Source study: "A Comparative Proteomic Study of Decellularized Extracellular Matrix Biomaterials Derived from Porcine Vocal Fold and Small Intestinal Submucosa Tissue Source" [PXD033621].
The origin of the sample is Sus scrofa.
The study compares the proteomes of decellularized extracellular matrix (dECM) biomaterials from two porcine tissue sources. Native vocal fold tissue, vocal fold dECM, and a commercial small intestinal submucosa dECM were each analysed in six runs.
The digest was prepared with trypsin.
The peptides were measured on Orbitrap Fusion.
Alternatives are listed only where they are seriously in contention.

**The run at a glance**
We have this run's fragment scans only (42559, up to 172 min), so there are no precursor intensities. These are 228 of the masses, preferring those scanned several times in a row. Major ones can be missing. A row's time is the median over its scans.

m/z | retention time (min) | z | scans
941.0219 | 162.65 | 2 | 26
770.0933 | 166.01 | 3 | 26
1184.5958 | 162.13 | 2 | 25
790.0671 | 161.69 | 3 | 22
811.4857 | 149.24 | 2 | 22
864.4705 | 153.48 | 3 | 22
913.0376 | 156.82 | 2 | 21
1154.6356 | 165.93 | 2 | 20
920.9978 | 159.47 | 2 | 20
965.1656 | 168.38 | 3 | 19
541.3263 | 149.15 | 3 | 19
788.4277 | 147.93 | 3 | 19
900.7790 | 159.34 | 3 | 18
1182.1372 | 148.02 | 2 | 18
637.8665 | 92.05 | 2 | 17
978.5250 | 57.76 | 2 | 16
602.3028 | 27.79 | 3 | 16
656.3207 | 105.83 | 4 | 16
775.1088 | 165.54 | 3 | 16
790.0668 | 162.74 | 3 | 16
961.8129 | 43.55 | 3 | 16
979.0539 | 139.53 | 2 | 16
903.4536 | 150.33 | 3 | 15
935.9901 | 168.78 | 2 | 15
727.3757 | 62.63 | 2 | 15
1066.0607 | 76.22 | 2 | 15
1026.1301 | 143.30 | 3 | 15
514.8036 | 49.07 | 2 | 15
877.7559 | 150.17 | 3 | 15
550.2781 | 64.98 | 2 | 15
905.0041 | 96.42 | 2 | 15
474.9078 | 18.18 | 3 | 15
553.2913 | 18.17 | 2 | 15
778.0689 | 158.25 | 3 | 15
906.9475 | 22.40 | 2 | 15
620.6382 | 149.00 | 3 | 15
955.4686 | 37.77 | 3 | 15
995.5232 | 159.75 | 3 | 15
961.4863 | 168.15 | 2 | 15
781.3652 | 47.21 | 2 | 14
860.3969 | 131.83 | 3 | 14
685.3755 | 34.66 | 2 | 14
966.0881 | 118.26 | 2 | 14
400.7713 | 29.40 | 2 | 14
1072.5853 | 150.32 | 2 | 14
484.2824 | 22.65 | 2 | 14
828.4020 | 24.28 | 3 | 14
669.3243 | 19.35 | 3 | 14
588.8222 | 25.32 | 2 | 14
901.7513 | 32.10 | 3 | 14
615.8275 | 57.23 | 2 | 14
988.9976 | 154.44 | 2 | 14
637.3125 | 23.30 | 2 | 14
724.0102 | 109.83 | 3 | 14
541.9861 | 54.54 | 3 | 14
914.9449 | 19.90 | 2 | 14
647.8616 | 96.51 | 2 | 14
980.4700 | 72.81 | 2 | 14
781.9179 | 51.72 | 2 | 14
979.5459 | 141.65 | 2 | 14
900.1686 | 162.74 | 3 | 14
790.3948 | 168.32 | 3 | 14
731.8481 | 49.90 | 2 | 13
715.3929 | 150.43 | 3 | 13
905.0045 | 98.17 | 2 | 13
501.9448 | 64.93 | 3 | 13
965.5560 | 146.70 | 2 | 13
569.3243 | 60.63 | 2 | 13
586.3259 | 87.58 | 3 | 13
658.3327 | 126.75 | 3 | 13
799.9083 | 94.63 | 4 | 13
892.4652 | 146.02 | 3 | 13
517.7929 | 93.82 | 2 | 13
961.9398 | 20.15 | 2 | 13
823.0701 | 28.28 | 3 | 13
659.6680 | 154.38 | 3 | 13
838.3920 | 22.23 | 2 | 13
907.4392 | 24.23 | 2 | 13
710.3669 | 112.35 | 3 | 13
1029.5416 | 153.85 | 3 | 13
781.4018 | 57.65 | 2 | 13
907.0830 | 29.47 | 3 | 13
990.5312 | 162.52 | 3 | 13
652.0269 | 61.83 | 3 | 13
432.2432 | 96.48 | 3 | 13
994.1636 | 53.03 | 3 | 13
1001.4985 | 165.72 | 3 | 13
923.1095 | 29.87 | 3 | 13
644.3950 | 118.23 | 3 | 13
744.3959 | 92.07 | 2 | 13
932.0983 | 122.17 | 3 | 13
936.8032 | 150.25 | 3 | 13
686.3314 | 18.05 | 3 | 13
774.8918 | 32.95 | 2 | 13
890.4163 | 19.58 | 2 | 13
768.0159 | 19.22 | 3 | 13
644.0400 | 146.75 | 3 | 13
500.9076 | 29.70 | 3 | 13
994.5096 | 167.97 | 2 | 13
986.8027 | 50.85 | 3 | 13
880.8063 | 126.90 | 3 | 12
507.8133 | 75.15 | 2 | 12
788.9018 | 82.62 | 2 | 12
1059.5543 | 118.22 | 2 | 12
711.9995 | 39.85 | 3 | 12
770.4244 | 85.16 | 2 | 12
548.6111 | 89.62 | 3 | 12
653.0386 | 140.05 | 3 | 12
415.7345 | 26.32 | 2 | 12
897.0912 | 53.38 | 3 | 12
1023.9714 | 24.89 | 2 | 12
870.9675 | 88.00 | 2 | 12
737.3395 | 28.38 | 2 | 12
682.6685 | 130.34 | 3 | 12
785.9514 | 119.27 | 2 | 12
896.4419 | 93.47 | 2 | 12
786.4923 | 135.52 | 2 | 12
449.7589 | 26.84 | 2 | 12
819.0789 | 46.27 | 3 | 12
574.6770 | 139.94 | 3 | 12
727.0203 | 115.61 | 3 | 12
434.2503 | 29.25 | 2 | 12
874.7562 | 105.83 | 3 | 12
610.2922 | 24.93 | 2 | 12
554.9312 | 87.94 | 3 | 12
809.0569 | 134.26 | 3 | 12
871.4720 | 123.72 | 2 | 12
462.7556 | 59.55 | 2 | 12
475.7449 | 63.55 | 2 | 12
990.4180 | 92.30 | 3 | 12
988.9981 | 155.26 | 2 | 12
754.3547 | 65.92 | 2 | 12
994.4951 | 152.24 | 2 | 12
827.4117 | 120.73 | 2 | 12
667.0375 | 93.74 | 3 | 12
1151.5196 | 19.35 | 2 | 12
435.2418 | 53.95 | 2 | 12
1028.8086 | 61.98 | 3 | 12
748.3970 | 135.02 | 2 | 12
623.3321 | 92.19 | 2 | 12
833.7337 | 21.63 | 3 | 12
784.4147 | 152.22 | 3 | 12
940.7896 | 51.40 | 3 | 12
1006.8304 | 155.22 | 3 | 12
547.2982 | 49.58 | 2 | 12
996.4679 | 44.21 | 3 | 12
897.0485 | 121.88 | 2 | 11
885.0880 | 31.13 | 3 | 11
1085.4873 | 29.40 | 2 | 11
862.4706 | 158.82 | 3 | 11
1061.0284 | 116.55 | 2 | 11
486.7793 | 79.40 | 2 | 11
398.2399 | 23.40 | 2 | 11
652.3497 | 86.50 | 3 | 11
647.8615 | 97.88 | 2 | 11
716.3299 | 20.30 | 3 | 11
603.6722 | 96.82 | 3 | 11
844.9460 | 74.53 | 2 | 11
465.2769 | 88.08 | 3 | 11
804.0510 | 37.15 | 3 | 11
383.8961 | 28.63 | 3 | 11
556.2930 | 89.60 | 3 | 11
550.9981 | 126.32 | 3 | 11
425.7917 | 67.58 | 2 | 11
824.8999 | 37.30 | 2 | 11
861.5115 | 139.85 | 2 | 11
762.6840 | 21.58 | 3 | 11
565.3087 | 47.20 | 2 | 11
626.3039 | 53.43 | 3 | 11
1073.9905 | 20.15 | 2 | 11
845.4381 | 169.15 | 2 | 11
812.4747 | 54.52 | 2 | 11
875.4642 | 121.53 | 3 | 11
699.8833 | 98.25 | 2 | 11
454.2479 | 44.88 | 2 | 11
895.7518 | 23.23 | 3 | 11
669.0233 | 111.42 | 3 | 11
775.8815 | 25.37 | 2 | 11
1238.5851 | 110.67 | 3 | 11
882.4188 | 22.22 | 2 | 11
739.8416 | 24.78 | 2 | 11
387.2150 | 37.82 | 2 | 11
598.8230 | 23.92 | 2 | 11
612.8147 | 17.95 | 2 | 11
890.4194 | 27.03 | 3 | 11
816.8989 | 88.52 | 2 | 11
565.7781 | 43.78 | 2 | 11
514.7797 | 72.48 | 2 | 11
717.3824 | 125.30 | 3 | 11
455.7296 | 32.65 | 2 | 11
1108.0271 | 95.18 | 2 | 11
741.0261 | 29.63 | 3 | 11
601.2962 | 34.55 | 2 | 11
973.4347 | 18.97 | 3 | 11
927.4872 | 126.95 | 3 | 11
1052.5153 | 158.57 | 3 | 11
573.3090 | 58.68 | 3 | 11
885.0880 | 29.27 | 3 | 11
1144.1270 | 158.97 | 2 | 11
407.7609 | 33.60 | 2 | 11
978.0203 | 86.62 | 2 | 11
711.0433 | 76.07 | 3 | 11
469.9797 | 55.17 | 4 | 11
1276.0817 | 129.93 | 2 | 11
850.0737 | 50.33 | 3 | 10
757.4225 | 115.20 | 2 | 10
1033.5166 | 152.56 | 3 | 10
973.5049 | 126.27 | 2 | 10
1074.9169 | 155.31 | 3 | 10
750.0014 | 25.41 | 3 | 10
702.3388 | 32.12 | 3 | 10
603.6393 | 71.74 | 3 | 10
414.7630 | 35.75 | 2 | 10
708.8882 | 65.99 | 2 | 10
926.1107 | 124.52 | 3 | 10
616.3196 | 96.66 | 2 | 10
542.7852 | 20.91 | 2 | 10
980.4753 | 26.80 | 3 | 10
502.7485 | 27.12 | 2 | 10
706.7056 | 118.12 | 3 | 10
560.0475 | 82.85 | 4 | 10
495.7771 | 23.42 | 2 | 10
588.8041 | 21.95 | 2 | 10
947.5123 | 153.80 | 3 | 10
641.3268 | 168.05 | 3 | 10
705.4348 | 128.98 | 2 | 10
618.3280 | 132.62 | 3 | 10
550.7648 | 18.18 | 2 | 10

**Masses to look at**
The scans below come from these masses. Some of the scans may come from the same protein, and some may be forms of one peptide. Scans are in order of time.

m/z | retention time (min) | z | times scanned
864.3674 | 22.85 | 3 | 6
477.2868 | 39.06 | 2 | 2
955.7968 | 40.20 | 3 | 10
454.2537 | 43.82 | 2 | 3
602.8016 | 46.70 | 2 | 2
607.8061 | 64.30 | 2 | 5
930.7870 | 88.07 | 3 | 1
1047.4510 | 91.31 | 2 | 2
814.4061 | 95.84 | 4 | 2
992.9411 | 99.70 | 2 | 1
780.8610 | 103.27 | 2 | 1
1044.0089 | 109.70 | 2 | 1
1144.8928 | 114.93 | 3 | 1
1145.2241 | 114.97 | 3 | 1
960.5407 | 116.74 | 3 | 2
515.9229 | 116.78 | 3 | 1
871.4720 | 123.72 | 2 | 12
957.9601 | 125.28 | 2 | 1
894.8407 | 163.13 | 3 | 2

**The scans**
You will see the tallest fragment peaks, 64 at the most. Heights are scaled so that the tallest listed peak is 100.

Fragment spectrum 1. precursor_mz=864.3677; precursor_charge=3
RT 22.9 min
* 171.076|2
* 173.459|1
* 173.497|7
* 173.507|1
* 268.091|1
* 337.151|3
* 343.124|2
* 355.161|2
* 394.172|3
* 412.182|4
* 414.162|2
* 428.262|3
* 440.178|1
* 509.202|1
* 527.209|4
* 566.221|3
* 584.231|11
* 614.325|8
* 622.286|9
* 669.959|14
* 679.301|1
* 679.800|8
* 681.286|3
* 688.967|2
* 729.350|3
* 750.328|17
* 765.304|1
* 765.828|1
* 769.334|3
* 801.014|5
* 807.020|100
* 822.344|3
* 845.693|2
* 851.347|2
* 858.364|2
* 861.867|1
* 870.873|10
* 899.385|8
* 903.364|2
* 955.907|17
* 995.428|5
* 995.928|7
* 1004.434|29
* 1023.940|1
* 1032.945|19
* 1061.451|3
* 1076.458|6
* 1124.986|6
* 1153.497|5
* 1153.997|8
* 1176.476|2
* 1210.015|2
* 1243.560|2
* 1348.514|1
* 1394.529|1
Matched peaks: 171.076 is int. P(ox)G, 268.091 is b3-H2O, 343.124 is b4, 355.161 is int. P(ox)GPS, 412.182 is a5, 428.262 is y4, 440.178 is b5, 509.202 is b6-H2O, 527.209 is b6, 566.221 is b7-H2O, 584.231 is b7, 614.325 is y6, 622.286 is y12²⁺, 679.800 is y13²⁺, 681.286 is b8, 729.350 is y7, 765.828 is y15²⁺, 769.334 is y24³⁺, 807.020 is y25³⁺, 822.344 is y16²⁺, 851.347 is b10, 858.364 is precursor-H2O³⁺, 861.867 is y17-H2O²⁺, 870.873 is y17²⁺, 899.385 is y18²⁺, 955.907 is y19²⁺, 995.428 is y20-H2O²⁺, 995.928 is y20-NH3²⁺, 1004.434 is y20²⁺, 1023.940 is y21-H2O²⁺, 1032.945 is y21²⁺, 1061.451 is b12, 1076.458 is y22²⁺, 1124.986 is y23²⁺, 1153.497 is y24²⁺, 1153.997 is y24²⁺ 13C, 1210.015 is y25²⁺, 1243.560 is y12, 1348.514 is b15
Peptide call: GDP(ox)GPSGPP(ox)GPP(ox)GDDGERGDDGEVGPR, fairly confident

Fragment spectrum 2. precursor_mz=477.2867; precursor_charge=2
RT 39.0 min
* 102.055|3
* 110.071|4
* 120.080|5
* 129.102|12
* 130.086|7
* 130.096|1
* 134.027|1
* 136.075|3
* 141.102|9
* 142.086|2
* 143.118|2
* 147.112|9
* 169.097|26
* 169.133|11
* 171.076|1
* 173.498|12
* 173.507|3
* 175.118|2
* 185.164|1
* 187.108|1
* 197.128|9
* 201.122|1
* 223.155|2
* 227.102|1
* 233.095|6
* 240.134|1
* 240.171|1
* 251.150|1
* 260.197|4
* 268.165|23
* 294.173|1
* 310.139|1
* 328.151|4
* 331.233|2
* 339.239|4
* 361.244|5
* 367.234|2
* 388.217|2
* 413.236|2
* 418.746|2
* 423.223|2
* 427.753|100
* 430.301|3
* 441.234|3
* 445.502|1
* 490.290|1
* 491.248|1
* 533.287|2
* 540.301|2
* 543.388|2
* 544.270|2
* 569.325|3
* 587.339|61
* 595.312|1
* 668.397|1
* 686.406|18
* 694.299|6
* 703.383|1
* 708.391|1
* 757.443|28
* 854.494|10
Matched peaks: 102.055 is immonium E, 129.102 is y1-H2O, 130.086 is y1-NH3, 141.102 is int. PA-CO, 147.112 is y1, 169.097 is int. PA, 169.133 is a2, 197.128 is b2, 227.102 is int. PE, 240.171 is a3, 260.197 is y2, 268.165 is b3, 294.173 is y5²⁺, 310.139 is int. PET-H2O, 328.151 is int. PET, 339.239 is a4, 361.244 is y3, 367.234 is b4, 418.746 is y8-H2O²⁺, 427.753 is y8²⁺, 441.234 is int. PETL, 490.290 is y4, 569.325 is y5-H2O, 587.339 is y5, 595.312 is int. PAVPET, 668.397 is y6-H2O, 686.406 is y6, 757.443 is y7, 854.494 is y8
Peptide call: VPAVPETLK, confident

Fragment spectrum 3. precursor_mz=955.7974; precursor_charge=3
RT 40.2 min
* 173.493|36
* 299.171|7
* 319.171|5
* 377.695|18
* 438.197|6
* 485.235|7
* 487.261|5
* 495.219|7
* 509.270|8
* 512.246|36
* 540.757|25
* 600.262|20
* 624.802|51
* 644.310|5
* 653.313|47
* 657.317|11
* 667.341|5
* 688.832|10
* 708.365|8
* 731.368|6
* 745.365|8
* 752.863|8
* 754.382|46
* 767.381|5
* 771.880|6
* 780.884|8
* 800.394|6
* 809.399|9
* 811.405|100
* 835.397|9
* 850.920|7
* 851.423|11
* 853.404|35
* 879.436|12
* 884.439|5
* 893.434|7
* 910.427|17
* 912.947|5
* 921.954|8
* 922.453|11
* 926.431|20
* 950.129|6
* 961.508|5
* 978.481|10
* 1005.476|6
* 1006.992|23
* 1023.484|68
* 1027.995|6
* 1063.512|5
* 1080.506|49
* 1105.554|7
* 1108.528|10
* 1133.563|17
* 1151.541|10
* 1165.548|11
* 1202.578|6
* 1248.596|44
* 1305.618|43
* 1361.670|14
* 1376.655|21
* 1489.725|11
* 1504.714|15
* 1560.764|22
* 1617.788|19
Matched peaks: nothing assigned
Peptide call: unidentified

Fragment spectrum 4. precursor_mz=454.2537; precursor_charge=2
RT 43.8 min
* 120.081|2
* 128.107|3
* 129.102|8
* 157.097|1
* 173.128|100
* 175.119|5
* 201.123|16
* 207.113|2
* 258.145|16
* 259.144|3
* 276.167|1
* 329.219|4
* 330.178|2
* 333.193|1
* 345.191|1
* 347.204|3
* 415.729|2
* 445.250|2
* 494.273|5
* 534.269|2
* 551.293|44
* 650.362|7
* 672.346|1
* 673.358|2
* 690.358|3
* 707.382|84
Matched peaks: 120.081 is immonium F, 129.102 is int. GV-CO, 157.097 is int. GV, 173.128 is a2, 175.119 is y1, 201.123 is b2, 258.145 is b3, 276.167 is y2, 330.178 is y3-NH3, 345.191 is y7-H2O²⁺, 347.204 is y3, 445.250 is precursor-H2O²⁺, 494.273 is y4, 534.269 is y5-NH3, 551.293 is y5, 650.362 is y6, 690.358 is y7-NH3, 707.382 is y7
Peptide call: SIGVGFATR, confident

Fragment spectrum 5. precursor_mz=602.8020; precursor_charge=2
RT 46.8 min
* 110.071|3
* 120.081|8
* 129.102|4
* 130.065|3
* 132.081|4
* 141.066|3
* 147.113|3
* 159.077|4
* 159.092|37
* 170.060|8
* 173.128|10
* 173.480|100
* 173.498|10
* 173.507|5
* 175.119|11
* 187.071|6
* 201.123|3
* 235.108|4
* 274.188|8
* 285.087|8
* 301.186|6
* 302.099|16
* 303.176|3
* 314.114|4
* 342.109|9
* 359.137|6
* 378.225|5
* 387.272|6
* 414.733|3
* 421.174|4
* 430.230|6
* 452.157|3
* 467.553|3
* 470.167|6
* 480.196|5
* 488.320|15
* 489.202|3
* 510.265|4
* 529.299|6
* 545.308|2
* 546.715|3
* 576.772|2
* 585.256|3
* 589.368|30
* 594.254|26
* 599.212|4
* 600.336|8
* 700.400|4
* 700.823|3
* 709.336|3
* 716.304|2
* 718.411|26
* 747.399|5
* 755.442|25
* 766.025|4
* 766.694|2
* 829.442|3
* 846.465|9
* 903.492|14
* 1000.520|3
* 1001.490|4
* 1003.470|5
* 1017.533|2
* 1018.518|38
Matched peaks: 159.092 is immonium W, 175.119 is y1, 274.188 is y2, 285.087 is b2-NH3, 342.109 is b3-NH3, 359.137 is b3, 387.272 is y3, 414.733 is y7-H2O²⁺, 470.167 is b4-NH3, 488.320 is y4, 589.368 is y5, 599.212 is b5-NH3, 700.400 is y6-H2O, 718.411 is y6, 829.442 is y7-NH3, 846.465 is y7, 903.492 is y8, 1001.490 is y9-NH3, 1018.518 is y9
Peptide call: WN(deam)GQETTLVR, confident

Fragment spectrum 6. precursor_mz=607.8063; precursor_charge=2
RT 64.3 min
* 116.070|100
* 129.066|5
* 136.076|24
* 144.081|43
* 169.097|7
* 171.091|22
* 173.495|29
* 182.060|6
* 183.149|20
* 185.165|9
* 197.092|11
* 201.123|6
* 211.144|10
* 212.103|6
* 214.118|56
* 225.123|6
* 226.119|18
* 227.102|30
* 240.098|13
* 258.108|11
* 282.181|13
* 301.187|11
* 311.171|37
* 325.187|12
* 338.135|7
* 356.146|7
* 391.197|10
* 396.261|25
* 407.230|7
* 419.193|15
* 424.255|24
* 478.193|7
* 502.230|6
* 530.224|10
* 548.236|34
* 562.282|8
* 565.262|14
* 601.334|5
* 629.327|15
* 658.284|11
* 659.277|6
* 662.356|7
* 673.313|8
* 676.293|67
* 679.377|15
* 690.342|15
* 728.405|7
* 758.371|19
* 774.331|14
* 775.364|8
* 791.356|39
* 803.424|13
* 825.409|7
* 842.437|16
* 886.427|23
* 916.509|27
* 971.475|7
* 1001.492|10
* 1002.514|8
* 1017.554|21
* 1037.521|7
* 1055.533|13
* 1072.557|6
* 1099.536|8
Matched peaks: 116.070 is y1, 136.076 is immonium Y, 183.149 is int. PL-CO, 197.092 is b2-NH3, 211.144 is int. PL, 212.103 is int. NP, 214.118 is b2, 226.119 is y2-H2O, 227.102 is y2-NH3, 240.098 is int. EQ-H2O, 258.108 is int. EQ, 311.171 is b3, 325.187 is int. NPL, 356.146 is y3-NH3, 396.261 is a4, 407.230 is b4-NH3, 419.193 is int. PTGY, 424.255 is b4, 478.193 is int. GYEQ, 548.236 is int. PTGYE, 629.327 is int. PLPTGY, 662.356 is b7-NH3, 676.293 is y6-H2O, 679.377 is b7, 774.331 is y7-NH3, 791.356 is y7, 825.409 is b8-NH3, 842.437 is b8, 886.427 is y8-H2O, 971.475 is b9, 1001.492 is y9, 1099.536 is b10
Peptide call: VNPLPTGYEQP, confident

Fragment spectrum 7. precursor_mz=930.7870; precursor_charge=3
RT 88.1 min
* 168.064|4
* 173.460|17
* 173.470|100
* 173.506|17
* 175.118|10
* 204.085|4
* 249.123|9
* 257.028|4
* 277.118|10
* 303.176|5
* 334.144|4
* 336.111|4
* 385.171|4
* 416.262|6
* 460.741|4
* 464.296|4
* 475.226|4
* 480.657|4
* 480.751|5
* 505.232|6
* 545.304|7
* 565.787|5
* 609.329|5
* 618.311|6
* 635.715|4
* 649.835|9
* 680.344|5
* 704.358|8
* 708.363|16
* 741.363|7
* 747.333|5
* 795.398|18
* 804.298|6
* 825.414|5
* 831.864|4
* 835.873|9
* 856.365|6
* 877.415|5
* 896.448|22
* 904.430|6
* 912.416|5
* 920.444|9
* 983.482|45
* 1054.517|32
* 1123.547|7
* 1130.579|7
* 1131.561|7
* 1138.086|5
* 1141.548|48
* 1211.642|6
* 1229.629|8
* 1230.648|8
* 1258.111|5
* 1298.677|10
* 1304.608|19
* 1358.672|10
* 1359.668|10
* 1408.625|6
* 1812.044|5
Matched peaks: 175.118 is y1, 249.123 is a2, 277.118 is b2, 303.176 is y2, 385.171 is int. PTGE, 416.262 is y3, 505.232 is b4, 545.304 is y4, 565.787 is b10²⁺, 618.311 is b5, 708.363 is y5, 795.398 is y6, 825.414 is b14²⁺, 896.448 is y7, 904.430 is b16²⁺, 983.482 is y8, 1054.517 is y9, 1123.547 is b20²⁺, 1130.579 is b10, 1141.548 is y10, 1211.642 is b11-H2O, 1229.629 is b11, 1304.608 is y11, 1358.672 is b12, 1359.668 is b12 13C
Peptide call: FELDLKPTGEVEQYSASTSYELQR, confident

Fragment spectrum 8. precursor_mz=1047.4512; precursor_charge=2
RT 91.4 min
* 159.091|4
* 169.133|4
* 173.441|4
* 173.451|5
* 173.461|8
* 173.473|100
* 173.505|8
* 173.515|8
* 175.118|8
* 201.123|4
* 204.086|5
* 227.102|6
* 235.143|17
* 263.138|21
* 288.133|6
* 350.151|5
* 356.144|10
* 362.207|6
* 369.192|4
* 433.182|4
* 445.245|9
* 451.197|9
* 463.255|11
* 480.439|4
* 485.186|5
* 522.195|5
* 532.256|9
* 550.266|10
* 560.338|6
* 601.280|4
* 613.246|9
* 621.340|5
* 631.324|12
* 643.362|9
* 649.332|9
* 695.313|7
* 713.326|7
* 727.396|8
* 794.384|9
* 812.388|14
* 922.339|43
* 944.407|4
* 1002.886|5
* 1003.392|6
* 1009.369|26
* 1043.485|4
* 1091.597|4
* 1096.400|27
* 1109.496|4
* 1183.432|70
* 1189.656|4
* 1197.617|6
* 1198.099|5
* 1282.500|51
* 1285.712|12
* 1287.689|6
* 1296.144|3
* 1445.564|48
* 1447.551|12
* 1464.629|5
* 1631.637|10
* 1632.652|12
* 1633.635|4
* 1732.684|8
Matched peaks: 159.091 is immonium W, 175.118 is y1, 201.123 is int. VT, 235.143 is a2, 263.138 is b2, 288.133 is int. TW, 350.151 is int. WY, 362.207 is b3, 433.182 is int. TWY-H2O, 445.245 is b4-H2O, 451.197 is int. TWY, 463.255 is b4, 522.195 is y4, 550.266 is int. VTWY, 621.340 is a5, 631.324 is b5-H2O, 649.332 is b5, 794.384 is b6-H2O, 812.388 is b6, 922.339 is y8, 1009.369 is y9, 1096.400 is y10, 1183.432 is y11, 1282.500 is y12, 1445.564 is y13, 1631.637 is y14, 1632.652 is y14 13C, 1732.684 is y15
Peptide call: YVVTWYVSSSPC(cm)AAC(cm)ADR, confident

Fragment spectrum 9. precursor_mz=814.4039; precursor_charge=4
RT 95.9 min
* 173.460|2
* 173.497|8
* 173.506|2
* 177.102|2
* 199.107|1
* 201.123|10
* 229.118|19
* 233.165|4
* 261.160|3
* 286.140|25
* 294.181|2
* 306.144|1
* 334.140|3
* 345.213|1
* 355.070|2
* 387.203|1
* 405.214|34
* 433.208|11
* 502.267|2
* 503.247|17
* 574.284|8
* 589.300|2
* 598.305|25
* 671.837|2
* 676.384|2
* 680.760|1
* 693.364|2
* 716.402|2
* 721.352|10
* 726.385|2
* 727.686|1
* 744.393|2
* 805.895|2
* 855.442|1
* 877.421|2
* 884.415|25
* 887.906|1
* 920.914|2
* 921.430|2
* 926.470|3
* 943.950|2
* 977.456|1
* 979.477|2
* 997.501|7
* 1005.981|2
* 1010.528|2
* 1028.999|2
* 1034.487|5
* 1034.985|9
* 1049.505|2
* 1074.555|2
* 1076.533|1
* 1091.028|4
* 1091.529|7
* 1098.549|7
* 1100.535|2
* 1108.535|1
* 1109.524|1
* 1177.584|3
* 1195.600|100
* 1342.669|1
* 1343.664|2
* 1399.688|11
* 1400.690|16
Matched peaks: nothing assigned
Peptide call: no peptide assigned

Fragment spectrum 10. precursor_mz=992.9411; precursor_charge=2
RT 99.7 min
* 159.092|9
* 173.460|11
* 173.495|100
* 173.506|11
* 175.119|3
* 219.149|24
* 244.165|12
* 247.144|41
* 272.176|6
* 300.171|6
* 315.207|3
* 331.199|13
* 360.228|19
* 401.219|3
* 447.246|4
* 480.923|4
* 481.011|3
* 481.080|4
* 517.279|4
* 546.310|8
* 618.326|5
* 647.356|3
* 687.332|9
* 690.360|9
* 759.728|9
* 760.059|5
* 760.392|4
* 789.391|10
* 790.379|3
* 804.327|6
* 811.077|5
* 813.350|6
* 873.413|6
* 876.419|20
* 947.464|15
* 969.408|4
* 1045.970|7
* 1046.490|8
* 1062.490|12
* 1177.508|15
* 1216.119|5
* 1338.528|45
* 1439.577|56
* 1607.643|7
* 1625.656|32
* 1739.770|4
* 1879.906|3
Matched peaks: 159.092 is immonium W, 219.149 is a2, 244.165 is y2, 247.144 is b2, 272.176 is int. IW-CO, 300.171 is int. IW, 331.199 is y3, 360.228 is b3, 401.219 is int. IWT, 517.279 is y4, 546.310 is b4, 618.326 is y5, 647.356 is b5, 789.391 is y7, 804.327 is y14-H2O²⁺, 876.419 is y8, 947.464 is y9, 1062.490 is y10, 1177.508 is y11, 1338.528 is y12, 1439.577 is y13, 1607.643 is y14-H2O, 1625.656 is y14
Peptide call: VFIWTC(cm)DDASGNTWSPK, confident

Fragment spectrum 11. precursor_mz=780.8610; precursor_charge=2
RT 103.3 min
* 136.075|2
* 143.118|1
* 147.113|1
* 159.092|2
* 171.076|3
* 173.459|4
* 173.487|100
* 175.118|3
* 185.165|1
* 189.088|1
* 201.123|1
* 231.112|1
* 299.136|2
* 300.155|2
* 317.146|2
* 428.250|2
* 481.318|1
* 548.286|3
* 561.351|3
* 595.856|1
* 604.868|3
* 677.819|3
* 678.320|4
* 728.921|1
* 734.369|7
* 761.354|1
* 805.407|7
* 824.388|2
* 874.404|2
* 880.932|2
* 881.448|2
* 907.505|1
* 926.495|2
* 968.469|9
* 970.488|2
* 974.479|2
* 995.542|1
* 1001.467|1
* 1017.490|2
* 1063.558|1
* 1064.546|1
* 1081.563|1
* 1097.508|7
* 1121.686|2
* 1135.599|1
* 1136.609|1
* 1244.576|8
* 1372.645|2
Matched peaks: 136.075 is immonium Y, 159.092 is immonium W, 171.076 is b2-H2O, 175.118 is y1, 189.088 is b2, 299.136 is b3-H2O, 317.146 is b3, 548.286 is y4, 677.819 is y10-H2O²⁺, 678.320 is y10-NH3²⁺, 734.369 is y5, 805.407 is y6, 968.469 is y7, 1097.508 is y8, 1244.576 is y9, 1372.645 is y10
Peptide call: STQFEYAWC(cm)LVR, confident

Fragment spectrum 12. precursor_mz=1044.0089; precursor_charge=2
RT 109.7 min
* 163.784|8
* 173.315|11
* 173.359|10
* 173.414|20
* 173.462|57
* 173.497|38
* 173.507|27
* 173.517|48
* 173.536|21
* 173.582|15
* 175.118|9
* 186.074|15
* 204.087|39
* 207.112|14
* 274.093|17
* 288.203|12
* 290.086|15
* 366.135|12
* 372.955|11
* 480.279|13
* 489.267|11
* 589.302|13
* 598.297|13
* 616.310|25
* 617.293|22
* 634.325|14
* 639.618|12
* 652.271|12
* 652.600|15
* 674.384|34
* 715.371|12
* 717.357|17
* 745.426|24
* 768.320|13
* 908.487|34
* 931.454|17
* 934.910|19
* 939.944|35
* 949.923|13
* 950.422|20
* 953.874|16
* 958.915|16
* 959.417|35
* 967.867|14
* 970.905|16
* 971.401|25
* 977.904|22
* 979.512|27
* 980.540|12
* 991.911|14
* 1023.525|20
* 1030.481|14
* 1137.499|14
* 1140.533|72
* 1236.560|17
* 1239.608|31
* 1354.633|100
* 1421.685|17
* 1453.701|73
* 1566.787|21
Matched peaks: 207.112 is a2, 616.310 is b6-H2O, 617.293 is b6-NH3, 634.325 is b6, 674.384 is y7, 715.371 is b7-H2O, 745.426 is y8, 908.487 is y9, 1140.533 is y11, 1239.608 is y12, 1354.633 is y13, 1453.701 is y14, 1566.787 is y15
Peptide call: SFANTLVDVC(cm)AYAGSGNVLK, fairly confident

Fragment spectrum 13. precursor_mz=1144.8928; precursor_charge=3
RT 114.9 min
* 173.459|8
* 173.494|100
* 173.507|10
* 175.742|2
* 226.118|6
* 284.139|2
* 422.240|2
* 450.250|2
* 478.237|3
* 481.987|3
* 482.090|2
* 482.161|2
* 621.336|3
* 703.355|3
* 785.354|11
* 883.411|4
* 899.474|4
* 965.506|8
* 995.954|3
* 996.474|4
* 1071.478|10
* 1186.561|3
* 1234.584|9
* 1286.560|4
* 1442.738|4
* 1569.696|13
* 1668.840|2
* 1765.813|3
Matched peaks: 226.118 is int. AGP, 422.240 is int. PQPV, 703.355 is int. PPPWPQ, 785.354 is y13²⁺, 883.411 is y15²⁺, 965.506 is b11, 1071.478 is y9, 1234.584 is y21²⁺, 1286.560 is y11, 1442.738 is b15, 1569.696 is y13, 1765.813 is y15
Peptide call: AVSSPVAGPAQPPPWPQPVPWSQPAFYDSSER, tentative

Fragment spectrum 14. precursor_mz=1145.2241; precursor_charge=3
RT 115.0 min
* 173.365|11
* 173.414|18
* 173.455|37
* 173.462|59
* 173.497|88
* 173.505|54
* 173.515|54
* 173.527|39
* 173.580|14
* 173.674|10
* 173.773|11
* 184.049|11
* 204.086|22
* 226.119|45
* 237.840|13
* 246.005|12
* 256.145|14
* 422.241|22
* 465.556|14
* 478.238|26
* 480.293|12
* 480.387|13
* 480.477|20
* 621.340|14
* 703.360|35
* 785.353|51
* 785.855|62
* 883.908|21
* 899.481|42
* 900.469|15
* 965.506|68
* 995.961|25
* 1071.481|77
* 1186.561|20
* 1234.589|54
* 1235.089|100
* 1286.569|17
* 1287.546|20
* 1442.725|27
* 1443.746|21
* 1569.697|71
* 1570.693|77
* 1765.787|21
Matched peaks: 226.119 is int. AGP, 422.241 is int. PQPV, 703.360 is int. PPPWPQ, 785.855 is y13²⁺, 883.908 is y15²⁺, 965.506 is b11, 1071.481 is y9, 1186.561 is y20²⁺, 1235.089 is y21²⁺, 1287.546 is y11, 1570.693 is y13
Peptide call: AVSSPVAGPAQPPPWPQPVPWSQ(deam)PAFYDSSER, tentative; or AVSSPVAGPAQPPPWPQPVPWSQPAFYDSSER via the M+1 peak, doubtful
The extra dalton could be deamidation or an isotope peak.

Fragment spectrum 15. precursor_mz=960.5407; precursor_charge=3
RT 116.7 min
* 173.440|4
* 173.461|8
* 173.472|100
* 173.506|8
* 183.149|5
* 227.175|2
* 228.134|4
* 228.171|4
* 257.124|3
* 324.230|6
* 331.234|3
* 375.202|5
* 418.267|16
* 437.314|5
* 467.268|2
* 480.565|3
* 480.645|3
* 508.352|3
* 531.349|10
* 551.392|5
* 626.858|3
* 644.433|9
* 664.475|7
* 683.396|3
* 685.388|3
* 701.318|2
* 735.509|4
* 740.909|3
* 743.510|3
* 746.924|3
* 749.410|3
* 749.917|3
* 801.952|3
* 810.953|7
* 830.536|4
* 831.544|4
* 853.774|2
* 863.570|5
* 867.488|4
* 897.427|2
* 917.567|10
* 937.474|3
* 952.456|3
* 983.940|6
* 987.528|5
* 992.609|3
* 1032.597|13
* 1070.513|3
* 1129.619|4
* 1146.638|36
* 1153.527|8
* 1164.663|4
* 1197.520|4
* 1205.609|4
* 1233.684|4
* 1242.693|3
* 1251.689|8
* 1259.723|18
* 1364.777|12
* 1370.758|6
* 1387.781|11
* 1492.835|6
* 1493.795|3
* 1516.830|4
Matched peaks: 227.175 is int. IL, 228.134 is int. LN, 228.171 is b2, 257.124 is int. QQ, 324.230 is b6-NH3²⁺, 331.234 is y3, 418.267 is y4, 437.314 is int. PILL, 508.352 is int. PILLA, 531.349 is y5, 551.392 is b5, 644.433 is y6, 664.475 is b6, 685.388 is y13-H2O²⁺, 735.509 is b7, 743.510 is y7, 746.924 is b14²⁺, 749.410 is y14-H2O²⁺, 749.917 is y14-NH3²⁺, 801.952 is b15-H2O²⁺, 810.953 is b15²⁺, 830.536 is y8, 831.544 is y8 13C, 863.570 is b8, 867.488 is b16²⁺, 917.567 is y9, 992.609 is b9, 1032.597 is y10, 1129.619 is y11-NH3, 1146.638 is y11, 1164.663 is b11, 1233.684 is b12-H2O, 1242.693 is y12-NH3, 1251.689 is b12, 1259.723 is y12, 1364.777 is b13, 1370.758 is y13-NH3, 1387.781 is y13, 1492.835 is b14
Peptide call: KVPILLAQEGDSLQQLNDSSVIISALK, confident

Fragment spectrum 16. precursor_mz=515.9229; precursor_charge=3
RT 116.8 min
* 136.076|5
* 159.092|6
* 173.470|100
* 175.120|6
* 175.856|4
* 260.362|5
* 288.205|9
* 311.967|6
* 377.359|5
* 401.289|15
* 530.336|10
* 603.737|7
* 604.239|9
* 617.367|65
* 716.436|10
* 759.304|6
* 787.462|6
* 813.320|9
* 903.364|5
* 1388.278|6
Matched peaks: 159.092 is immonium W, 175.120 is y1, 288.205 is y2, 401.289 is y3, 530.336 is y4, 617.367 is y5, 716.436 is y6, 759.304 is b6, 813.320 is b7-NH3
Peptide call: ANWEEEAVSELLR, confident

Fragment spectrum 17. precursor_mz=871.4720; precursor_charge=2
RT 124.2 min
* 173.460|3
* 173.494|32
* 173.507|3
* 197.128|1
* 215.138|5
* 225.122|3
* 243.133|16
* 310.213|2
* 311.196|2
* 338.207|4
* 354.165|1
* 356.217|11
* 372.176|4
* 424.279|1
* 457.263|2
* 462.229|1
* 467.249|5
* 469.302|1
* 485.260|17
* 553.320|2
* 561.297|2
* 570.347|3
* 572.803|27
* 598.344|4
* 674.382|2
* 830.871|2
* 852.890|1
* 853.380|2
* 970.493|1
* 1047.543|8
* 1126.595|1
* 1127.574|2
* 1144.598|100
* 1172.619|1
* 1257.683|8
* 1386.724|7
Matched peaks: 215.138 is a2, 225.122 is b2-H2O, 243.133 is b2, 338.207 is b3-H2O, 356.217 is b3, 457.263 is a4, 462.229 is y4, 467.249 is b4-H2O, 469.302 is int. LIEL, 485.260 is b4, 561.297 is y5, 570.347 is a5, 572.803 is y10²⁺, 598.344 is b5, 674.382 is y6, 1047.543 is y9, 1126.595 is y10-H2O, 1127.574 is y10-NH3, 1144.598 is y10, 1257.683 is y11, 1386.724 is y12
Peptide call: ELIELPPFEIVTGER, confident

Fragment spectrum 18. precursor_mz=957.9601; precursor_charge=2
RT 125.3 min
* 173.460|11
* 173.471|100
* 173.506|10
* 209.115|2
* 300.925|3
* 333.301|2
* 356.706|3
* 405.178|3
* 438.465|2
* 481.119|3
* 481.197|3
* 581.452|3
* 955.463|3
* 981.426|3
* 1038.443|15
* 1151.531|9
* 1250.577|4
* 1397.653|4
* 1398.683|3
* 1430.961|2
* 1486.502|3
Matched peaks: 405.178 is b4, 981.426 is y9, 1038.443 is y10, 1151.531 is y11, 1250.577 is y12, 1397.653 is y13
Peptide call: AAFDIFVLGAEDGC(cm)ISTK, fairly confident

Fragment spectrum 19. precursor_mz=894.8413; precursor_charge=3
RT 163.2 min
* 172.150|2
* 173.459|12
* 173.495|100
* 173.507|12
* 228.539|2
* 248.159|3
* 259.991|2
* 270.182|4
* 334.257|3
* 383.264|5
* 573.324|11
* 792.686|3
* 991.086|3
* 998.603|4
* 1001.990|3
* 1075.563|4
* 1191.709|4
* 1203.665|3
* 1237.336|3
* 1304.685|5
Matched peaks: 248.159 is y2, 270.182 is b3, 383.264 is b4, 573.324 is y5, 1075.563 is y9, 1304.685 is y11
Peptide call: VVALVGIATAVDGLVTQFNQLPVETK, tentative

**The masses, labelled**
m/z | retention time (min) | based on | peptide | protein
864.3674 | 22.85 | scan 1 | GDP(ox)GPSGPP(ox)GPP(ox)GDDGERGDDGEVGPR | Fibrillar collagen NC1 domain-containing protein (A0A8D1RWC2)
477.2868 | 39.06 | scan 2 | VPAVPETLK | RPL7
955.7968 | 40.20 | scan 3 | unknown | -
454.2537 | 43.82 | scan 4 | SIGVGFATR | FABP3
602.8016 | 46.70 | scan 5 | WN(deam)GQETTLVR | FABP3
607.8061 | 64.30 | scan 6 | VNPLPTGYEQP | COX6A2
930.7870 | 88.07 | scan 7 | FELDLKPTGEVEQYSASTSYELQR | APOB
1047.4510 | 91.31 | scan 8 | YVVTWYVSSSPC(cm)AAC(cm)ADR | APOBEC2
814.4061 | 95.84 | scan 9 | unknown | -
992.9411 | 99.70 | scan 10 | VFIWTC(cm)DDASGNTWSPK | SEC13
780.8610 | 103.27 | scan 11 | STQFEYAWC(cm)LVR | FIS1
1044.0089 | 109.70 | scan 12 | SFANTLVDVC(cm)AYAGSGNVLK | 26S proteasome non-ATPase regulatory subunit 2 (A0A4X1UPM3)
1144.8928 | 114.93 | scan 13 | AVSSPVAGPAQPPPWPQPVPWSQPAFYDSSER (uncertain) | SYNPO2, if the peptide is right
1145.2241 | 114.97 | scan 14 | AVSSPVAGPAQPPPWPQPVPWSQ(deam)PAFYDSSER (only a guess) | SYNPO2, if the peptide is right
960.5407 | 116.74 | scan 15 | KVPILLAQEGDSLQQLNDSSVIISALK | Prostaglandin E synthase 2 (A0A8D1SPP1)
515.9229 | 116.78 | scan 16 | ANWEEEAVSELLR | APOB
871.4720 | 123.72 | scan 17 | ELIELPPFEIVTGER | APOBEC2
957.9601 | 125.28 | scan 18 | AAFDIFVLGAEDGC(cm)ISTK | TNNC1
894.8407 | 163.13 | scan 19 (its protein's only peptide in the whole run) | VVALVGIATAVDGLVTQFNQLPVETK (uncertain) | Palmitoyl-protein thioesterase ABHD10, mitochondrial (A0A8D1CBL3), if the peptide is right (rests on one peptide)

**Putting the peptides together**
- Scans 4 and 5: 2 peptides of Fatty acid-binding protein, heart (FABP3, O02772). These scans cover residues 23-31 and 98-107 of its 133 residues.
- Scans 7 and 16: 2 peptides of Apolipoprotein B (APOB, A0A8D1DBA1). These scans cover residues 998-1021 and 4055-4067 of its 4574 residues.
- Scans 8 and 17: 2 peptides of mRNA(cytosine(6666)) deaminase (APOBEC2, A0A8D0XF77). These scans cover residues 32-46 and 117-134 of its 224 residues.